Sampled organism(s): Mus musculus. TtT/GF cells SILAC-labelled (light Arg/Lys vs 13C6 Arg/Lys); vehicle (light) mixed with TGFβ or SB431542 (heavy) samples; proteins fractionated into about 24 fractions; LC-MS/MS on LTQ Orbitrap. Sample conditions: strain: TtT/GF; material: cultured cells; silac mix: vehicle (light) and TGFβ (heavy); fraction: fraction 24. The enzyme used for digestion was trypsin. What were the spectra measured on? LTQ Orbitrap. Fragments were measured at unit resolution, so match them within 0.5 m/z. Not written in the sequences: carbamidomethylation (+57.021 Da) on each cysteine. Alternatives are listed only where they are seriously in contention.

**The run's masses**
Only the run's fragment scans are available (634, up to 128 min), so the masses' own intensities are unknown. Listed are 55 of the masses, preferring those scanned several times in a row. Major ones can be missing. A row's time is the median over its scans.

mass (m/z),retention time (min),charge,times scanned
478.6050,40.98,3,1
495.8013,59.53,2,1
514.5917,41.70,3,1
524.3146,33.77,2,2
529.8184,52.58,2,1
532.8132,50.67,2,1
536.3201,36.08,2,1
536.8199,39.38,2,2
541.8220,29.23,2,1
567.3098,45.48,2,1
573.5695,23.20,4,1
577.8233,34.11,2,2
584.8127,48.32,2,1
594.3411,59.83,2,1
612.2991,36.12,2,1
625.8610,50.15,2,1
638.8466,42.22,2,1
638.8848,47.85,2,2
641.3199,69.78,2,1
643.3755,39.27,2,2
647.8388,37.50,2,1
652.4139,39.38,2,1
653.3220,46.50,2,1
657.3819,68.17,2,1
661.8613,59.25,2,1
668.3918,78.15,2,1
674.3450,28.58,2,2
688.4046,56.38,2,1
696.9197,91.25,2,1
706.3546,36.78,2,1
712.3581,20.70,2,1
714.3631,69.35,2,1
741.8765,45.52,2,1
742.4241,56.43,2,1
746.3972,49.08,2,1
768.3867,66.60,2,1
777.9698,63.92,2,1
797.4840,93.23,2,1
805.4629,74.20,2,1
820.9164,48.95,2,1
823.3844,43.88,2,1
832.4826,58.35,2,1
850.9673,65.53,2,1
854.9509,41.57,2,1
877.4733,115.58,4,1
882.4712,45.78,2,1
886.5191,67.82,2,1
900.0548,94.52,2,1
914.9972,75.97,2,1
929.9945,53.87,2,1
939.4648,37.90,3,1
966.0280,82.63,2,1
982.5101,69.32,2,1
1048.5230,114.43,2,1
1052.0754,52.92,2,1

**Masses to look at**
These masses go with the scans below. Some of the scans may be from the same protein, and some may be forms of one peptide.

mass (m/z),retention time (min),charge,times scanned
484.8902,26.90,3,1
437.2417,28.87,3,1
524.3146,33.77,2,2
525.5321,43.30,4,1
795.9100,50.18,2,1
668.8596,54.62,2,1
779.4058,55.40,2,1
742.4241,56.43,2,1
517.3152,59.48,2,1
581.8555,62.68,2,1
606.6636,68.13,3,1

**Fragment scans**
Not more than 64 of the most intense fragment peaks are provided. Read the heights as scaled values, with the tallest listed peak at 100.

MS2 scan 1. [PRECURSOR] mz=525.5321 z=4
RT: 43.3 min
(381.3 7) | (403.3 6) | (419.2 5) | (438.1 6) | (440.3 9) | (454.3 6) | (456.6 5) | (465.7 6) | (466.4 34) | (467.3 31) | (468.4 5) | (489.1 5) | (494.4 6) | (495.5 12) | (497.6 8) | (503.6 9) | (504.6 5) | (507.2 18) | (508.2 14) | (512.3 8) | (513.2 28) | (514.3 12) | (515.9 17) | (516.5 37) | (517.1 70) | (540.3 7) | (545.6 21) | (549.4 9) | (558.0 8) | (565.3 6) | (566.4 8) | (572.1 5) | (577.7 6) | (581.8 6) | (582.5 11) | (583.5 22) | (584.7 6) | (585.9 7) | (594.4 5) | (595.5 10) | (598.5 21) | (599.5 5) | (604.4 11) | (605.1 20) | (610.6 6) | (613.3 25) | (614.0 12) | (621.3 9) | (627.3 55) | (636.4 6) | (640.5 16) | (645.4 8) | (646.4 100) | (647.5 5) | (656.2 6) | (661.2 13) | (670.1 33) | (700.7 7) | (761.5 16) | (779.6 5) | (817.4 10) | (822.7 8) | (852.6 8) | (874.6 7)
Ions assigned: 466.4 -> b_4 | 497.6 -> y_4 | 545.6 -> y_14+++ | 549.4 -> b_10++ | 583.5 -> y_15+++ | 585.9 -> y_10++ | 598.5 -> y_5 | 599.5 -> y_5 13C | 604.4 -> b_11-H2O++ | 613.3 -> b_11++ | 627.3 -> y_16+++ | 636.4 -> y_11++ | 646.4 -> y_17+++ | 670.1 -> b_12++ | 761.5 -> y_6 | 817.4 -> y_14++
Peptide candidates:
* YGMNPHQTPAQLYTLK[+6.0201]PK[+6.0201] 0.99

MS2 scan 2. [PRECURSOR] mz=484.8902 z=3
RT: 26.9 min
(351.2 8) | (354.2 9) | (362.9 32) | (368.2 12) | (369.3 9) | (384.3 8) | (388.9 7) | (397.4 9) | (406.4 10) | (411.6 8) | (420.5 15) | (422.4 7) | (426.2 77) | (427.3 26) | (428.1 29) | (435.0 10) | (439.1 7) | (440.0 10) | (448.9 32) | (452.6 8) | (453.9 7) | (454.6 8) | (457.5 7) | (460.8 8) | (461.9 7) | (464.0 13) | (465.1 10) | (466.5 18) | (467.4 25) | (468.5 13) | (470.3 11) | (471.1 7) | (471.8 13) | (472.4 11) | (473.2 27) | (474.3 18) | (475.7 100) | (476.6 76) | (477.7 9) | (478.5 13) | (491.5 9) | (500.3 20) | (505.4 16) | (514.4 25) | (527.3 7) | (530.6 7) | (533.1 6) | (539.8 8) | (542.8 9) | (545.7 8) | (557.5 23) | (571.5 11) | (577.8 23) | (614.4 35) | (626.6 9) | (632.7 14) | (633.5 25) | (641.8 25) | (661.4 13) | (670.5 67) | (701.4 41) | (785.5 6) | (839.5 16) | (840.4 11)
Ions assigned: 369.3 -> y_3 | 420.5 -> b_8++ | 426.2 -> y_4 | 427.3 -> y_4 13C | 448.9 -> b_9++ | 514.4 -> b_10++ | 542.8 -> b_11++ | 577.8 -> y_11++ | 614.4 -> y_6 | 641.8 -> y_12++ | 670.5 -> y_13++ | 701.4 -> y_7 | 839.5 -> b_8 | 840.4 -> b_8 13C
Peptide candidates:
* IGQGHCVSGMGMGR[+6.0201] 0.99

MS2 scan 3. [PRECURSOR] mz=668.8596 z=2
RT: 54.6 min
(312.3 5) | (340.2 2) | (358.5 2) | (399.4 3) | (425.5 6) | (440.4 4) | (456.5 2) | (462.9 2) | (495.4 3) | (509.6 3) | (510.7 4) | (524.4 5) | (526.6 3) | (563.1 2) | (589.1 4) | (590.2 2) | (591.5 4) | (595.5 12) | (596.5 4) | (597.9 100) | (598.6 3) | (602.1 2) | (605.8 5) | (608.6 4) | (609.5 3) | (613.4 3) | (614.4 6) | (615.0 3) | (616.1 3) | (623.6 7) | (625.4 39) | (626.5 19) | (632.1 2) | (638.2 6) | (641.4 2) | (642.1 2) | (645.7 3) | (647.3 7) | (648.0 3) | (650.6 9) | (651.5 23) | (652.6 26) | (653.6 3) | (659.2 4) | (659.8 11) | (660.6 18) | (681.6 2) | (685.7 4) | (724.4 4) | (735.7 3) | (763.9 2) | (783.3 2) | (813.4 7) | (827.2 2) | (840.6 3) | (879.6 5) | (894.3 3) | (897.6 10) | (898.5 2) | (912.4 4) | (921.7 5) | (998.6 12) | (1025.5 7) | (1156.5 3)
Ions assigned: 312.3 -> y_2 | 425.5 -> y_3 | 440.4 -> b_5 | 524.4 -> y_4 | 595.5 -> y_5 | 596.5 -> y_5 13C | 597.9 -> y_12++ | 652.6 -> y_6 | 653.6 -> y_6 13C | 659.8 -> p-H2O++ | 724.4 -> b_9-H2O | 813.4 -> b_10 | 840.6 -> y_8 | 897.6 -> y_9 | 898.5 -> y_9 13C | 912.4 -> b_11 | 998.6 -> y_10 | 1025.5 -> b_12 | 1156.5 -> b_13
Peptide candidates:
* AAPVTGGMGAVLMR[+6.0201] 0.99

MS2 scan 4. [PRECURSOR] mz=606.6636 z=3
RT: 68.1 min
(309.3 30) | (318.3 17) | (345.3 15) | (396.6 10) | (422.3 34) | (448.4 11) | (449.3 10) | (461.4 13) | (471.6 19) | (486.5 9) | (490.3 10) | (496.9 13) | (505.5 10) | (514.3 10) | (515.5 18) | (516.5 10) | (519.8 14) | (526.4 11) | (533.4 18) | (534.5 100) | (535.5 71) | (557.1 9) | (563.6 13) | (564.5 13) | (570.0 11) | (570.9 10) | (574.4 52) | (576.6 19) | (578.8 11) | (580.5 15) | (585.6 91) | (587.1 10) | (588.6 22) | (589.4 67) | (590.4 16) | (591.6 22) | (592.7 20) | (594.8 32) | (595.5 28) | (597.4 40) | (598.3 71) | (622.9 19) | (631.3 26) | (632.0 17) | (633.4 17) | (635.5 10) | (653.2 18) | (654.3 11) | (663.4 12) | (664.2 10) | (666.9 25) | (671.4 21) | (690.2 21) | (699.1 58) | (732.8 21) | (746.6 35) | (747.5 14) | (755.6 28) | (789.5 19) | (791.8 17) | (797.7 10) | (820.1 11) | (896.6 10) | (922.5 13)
Ions assigned: 309.3 -> y_2 | 422.3 -> y_3 | 486.5 -> b_4 | 514.3 -> b_9++ | 574.4 -> y_9++ | 663.4 -> y_5 | 666.9 -> y_11++ | 671.4 -> b_6 | 699.1 -> b_12++ | 732.8 -> y_12++ | 746.6 -> b_13-H2O++ | 755.6 -> b_13++ | 896.6 -> b_8 | 922.5 -> y_7
Peptide candidates:
* QLIMANPQMQQLIQR[+6.0201] 0.99

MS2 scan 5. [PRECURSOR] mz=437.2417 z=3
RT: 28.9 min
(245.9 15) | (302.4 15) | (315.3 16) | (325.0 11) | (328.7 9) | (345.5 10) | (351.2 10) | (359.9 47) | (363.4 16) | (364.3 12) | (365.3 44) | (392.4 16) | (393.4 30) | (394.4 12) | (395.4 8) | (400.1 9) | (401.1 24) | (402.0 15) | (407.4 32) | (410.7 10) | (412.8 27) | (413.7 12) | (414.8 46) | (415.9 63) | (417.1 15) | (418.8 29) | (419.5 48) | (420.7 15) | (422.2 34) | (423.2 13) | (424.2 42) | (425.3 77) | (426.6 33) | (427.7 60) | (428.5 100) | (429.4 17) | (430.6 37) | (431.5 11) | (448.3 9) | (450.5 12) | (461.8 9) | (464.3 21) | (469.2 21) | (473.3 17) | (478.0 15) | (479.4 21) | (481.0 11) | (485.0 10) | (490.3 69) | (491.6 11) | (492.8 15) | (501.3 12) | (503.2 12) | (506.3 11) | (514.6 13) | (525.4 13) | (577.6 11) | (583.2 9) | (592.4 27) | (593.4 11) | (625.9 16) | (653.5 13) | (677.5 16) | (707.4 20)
Ions assigned: 245.9 -> b_4++ | 302.4 -> b_5++ | 359.9 -> b_6++ | 393.4 -> y_3 | 410.7 -> y_7++ | 424.2 -> b_7++ | 464.3 -> y_4 | 473.3 -> b_4-NH3 | 479.4 -> y_8++ | 490.3 -> b_4 | 577.6 -> y_10++ | 592.4 -> y_5 | 593.4 -> y_5 13C | 707.4 -> y_6
Peptide candidates:
* RPVHLDQAAFR 0.98

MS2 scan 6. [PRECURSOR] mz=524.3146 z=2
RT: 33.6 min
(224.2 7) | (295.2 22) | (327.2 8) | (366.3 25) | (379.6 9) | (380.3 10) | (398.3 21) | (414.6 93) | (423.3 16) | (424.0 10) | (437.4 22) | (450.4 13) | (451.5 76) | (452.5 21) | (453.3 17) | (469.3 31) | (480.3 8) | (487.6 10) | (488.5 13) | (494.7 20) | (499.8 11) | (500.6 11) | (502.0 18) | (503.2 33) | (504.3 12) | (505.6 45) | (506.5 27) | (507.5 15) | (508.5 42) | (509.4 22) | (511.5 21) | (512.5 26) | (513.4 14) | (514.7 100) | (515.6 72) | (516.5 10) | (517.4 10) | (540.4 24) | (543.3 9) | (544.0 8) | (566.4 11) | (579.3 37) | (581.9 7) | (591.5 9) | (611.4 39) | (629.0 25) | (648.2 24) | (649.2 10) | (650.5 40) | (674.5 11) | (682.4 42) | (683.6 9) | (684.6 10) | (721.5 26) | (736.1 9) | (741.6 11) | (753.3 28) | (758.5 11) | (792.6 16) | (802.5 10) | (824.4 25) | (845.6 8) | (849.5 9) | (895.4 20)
Ions assigned: 224.2 -> y_2 | 295.2 -> y_3 | 327.2 -> b_4 | 366.3 -> y_4 | 380.3 -> b_5-H2O | 398.3 -> b_5 | 437.4 -> y_5 | 469.3 -> b_6 | 508.5 -> y_6 | 540.4 -> b_7 | 579.3 -> y_7 | 611.4 -> b_8 | 650.5 -> y_8 | 682.4 -> b_9 | 721.5 -> y_9 | 792.6 -> y_10 | 824.4 -> b_11
Peptide candidates:
* AAIAAAAAAAAAK[+6.0201] 0.99

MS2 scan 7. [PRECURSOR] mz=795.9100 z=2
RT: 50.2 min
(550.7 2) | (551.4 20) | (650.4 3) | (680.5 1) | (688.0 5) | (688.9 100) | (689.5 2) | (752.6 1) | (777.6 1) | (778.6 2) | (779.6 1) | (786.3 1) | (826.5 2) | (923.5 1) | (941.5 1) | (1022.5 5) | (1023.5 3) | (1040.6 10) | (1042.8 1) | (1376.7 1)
Ions assigned: 551.4 -> y_4 | 688.9 -> y_12++ | 941.5 -> b_9 | 1022.5 -> b_10-H2O | 1040.6 -> b_10
Peptide candidates:
* TLPGGNQCIVPICR[+6.0201] 0.90

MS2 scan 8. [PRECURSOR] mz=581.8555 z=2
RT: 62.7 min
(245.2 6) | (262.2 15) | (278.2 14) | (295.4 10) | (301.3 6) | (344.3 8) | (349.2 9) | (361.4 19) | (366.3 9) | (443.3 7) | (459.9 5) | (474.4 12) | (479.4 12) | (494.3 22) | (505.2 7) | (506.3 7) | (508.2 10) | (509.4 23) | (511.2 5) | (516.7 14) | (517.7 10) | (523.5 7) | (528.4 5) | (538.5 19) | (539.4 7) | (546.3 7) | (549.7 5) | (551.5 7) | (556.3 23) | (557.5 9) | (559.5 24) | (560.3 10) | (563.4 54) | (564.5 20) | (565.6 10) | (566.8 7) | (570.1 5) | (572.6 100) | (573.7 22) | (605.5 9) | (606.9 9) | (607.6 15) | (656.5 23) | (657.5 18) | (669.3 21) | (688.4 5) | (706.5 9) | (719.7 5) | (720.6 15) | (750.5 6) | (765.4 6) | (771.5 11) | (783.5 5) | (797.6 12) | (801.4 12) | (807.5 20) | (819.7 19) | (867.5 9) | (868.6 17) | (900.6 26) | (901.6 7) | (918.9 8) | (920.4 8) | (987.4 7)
Ions assigned: 245.2 -> b_2 | 278.2 -> y_2-NH3 | 295.4 -> y_2 | 344.3 -> b_3 | 349.2 -> y_3-NH3 | 366.3 -> y_3 | 443.3 -> b_4 | 459.9 -> y_8++ | 494.3 -> y_4 | 528.4 -> a_5 | 538.5 -> b_5-H2O | 539.4 -> b_5-H2O 13C | 556.3 -> b_5 | 572.6 -> p-H2O++ | 669.3 -> b_6 | 720.6 -> y_6 | 797.6 -> b_7 | 819.7 -> y_7 | 868.6 -> b_8
Peptide candidates:
* MLVVLLQANR[+6.0201] 0.99

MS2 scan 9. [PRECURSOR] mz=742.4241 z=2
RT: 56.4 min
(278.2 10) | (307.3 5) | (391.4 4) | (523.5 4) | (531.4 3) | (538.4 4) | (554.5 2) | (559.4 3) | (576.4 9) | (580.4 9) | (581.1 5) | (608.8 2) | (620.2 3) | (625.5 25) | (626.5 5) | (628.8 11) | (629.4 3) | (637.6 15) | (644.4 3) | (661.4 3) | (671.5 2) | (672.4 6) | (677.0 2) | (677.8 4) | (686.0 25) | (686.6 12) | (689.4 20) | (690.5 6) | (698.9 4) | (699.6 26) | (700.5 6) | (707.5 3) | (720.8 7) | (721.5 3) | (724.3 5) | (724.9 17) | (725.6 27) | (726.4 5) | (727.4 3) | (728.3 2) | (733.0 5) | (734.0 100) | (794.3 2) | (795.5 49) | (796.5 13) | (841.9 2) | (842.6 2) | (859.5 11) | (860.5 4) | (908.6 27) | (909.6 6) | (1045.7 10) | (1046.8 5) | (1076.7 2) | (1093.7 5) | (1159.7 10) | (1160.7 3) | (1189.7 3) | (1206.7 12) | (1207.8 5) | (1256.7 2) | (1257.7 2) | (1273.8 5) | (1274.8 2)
Ions assigned: 278.2 -> y_2 | 307.3 -> b_3-H2O | 391.4 -> y_3 | 523.5 -> y_9++ | 538.4 -> y_4 | 559.4 -> b_5-NH3 | 576.4 -> b_5 | 580.4 -> y_10++ | 625.5 -> y_5 | 626.5 -> y_5 13C | 637.6 -> y_11++ | 661.4 -> a_6 | 671.5 -> b_6-H2O | 672.4 -> b_6-NH3 | 686.0 -> y_12++ | 689.4 -> b_6 | 690.5 -> b_6 13C | 721.5 -> y_6-NH3 | 795.5 -> y_7 | 796.5 -> y_7 13C | 859.5 -> b_8 | 860.5 -> b_8 13C | 908.6 -> y_8 | 909.6 -> y_8 13C | 1045.7 -> y_9 | 1046.8 -> y_9 13C | 1093.7 -> b_10 | 1159.7 -> y_10 | 1160.7 -> y_10 13C | 1189.7 -> b_11-NH3 | 1206.7 -> b_11 | 1207.8 -> b_11 13C | 1256.7 -> y_11-NH3 | 1257.7 -> y_11-NH3 13C | 1273.8 -> y_11 | 1274.8 -> y_11 13C
Peptide candidates:
* LPNNHIGISFIPR[+6.0201] 0.99

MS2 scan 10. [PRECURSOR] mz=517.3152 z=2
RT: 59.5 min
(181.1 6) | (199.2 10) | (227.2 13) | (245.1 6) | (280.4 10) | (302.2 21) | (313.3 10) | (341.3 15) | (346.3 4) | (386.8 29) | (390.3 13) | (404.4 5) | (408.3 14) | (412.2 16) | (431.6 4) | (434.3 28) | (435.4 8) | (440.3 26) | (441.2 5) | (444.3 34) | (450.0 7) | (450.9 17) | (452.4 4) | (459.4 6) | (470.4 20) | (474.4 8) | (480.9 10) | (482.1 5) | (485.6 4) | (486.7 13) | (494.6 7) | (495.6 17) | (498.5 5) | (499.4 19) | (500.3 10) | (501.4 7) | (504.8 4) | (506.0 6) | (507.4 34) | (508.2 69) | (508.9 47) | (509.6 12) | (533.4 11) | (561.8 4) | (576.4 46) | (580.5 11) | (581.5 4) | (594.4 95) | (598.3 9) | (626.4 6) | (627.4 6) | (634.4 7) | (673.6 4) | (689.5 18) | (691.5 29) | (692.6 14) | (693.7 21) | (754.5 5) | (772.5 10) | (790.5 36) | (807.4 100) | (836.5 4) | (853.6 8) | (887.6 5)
Ions assigned: 181.1 -> y_1 | 199.2 -> a_2 | 227.2 -> b_2 | 280.4 -> y_2 | 313.3 -> a_3 | 341.3 -> b_3 | 390.3 -> y_3-H2O | 404.4 -> y_6++ | 408.3 -> y_3 | 440.3 -> b_4 | 441.2 -> b_4 13C | 508.2 -> p-H2O++ | 594.4 -> y_4 | 626.4 -> b_5 | 754.5 -> b_6 | 790.5 -> y_6-NH3 | 807.4 -> y_6 | 836.5 -> b_7-NH3 | 853.6 -> b_7
Peptide candidates:
* LLNVWQVR[+6.0201] 0.99

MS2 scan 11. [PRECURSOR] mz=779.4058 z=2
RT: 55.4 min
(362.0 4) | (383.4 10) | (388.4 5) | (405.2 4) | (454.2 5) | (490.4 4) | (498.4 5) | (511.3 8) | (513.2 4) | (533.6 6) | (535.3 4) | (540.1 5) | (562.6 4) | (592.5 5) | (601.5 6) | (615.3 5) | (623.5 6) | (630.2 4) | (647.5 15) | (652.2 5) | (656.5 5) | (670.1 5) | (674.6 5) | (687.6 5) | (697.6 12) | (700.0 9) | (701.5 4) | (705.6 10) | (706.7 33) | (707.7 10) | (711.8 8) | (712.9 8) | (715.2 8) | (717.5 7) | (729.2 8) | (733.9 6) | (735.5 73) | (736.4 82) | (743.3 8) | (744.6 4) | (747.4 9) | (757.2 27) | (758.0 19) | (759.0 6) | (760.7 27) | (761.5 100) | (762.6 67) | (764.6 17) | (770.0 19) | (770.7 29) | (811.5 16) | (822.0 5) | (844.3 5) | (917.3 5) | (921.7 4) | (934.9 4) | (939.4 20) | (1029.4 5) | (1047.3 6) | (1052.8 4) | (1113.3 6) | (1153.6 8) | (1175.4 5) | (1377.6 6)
Ions assigned: 383.4 -> y_3 | 405.2 -> b_4 | 511.3 -> y_4 | 601.5 -> b_6-H2O | 647.5 -> y_11-H2O++ | 656.5 -> y_11++ | 697.6 -> y_5 | 747.4 -> b_7 | 770.7 -> p-H2O++ | 811.5 -> y_6 | 844.3 -> b_8-NH3 | 939.4 -> y_7 | 1153.6 -> y_9 | 1377.6 -> b_12
Peptide candidates:
* VFSATLQNWQTTR[+6.0201] 0.99

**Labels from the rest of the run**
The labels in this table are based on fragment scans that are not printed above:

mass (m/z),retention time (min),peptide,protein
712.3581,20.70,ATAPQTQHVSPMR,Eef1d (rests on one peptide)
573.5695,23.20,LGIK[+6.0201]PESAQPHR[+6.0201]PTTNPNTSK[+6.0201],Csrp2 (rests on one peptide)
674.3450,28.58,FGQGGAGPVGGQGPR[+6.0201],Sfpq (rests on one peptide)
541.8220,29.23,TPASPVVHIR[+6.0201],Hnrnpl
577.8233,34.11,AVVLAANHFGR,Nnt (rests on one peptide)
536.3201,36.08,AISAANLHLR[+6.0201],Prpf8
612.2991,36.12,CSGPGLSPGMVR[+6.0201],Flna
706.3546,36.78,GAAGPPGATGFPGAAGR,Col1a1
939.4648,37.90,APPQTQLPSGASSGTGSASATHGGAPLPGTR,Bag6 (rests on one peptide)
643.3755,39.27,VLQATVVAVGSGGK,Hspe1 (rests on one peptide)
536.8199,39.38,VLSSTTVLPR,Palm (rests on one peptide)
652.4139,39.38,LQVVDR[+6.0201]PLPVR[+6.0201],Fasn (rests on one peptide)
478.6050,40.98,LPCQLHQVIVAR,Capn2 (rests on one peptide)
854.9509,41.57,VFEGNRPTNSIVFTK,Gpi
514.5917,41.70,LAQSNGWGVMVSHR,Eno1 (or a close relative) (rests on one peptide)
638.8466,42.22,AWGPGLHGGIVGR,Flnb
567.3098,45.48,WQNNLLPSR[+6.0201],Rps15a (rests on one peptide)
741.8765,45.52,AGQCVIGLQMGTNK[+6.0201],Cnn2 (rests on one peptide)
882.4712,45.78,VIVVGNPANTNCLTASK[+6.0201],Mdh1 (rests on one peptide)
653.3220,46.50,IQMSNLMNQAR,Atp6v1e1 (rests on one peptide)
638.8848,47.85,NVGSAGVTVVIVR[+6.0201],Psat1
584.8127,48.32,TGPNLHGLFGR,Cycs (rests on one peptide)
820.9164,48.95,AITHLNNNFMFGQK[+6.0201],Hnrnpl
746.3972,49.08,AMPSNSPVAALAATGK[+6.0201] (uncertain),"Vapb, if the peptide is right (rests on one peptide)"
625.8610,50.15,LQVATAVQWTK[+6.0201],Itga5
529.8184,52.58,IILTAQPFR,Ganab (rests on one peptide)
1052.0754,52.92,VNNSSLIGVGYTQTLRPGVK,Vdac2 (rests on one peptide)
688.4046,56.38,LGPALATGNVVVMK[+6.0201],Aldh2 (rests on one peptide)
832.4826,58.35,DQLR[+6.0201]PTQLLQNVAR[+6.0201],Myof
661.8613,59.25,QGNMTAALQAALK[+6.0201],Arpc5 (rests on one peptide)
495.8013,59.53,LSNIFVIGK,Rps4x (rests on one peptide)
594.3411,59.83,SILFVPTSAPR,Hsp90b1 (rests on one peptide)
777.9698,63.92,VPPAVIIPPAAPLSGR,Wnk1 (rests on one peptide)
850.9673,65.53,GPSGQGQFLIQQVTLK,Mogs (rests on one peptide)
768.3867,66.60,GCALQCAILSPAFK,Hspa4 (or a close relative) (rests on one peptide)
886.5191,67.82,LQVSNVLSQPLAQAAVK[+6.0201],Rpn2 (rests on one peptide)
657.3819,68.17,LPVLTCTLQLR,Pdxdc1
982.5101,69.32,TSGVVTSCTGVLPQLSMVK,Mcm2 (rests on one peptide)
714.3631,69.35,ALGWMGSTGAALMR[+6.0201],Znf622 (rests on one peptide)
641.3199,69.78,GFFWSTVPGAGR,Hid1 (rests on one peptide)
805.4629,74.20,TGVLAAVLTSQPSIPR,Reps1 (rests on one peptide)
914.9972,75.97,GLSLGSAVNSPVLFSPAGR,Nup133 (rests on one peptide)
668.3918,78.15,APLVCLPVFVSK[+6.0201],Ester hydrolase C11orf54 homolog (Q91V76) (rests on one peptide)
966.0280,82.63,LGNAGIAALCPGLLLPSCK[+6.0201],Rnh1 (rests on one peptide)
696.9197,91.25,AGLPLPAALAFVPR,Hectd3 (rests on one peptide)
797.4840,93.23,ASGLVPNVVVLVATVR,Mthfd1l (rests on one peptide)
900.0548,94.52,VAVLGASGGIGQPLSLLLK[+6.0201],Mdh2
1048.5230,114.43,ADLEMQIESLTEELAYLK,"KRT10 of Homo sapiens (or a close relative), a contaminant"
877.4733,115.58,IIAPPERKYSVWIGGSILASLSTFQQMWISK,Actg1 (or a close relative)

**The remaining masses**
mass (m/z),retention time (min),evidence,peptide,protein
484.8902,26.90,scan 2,IGQGHCVSGMGMGR[+6.0201],Fbn1
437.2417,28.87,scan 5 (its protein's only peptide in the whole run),RPVHLDQAAFR,Xrn2 (rests on one peptide)
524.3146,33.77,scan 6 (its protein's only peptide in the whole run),AAIAAAAAAAAAK[+6.0201],Rpl14 (rests on one peptide)
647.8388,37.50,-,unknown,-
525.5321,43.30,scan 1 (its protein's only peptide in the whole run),YGMNPHQTPAQLYTLK[+6.0201]PK[+6.0201],Atic (rests on one peptide)
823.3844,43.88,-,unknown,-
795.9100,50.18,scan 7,TLPGGNQCIVPICR[+6.0201],Fbn1 (or a close relative)
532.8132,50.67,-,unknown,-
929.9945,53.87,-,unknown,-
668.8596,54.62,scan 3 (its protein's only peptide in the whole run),AAPVTGGMGAVLMR[+6.0201],Son (rests on one peptide)
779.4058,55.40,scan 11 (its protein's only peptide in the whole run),VFSATLQNWQTTR[+6.0201],Xpot (rests on one peptide)
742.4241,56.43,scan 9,LPNNHIGISFIPR[+6.0201],Flnb
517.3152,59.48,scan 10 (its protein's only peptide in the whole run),LLNVWQVR[+6.0201],Wdr43 (rests on one peptide)
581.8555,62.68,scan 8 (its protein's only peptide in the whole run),MLVVLLQANR[+6.0201],Anxa5 (rests on one peptide)
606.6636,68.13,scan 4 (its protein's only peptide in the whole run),QLIMANPQMQQLIQR[+6.0201],Ubqln2 (or a close relative) (rests on one peptide)

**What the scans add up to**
- Scans 2 and 7: 2 peptides of Fibrillin-1 (Fbn1, Q61554). These scans cover residues 73-86 and 2683-2696 of its 2873 residues. 1 of the peptides could also come from a close relative.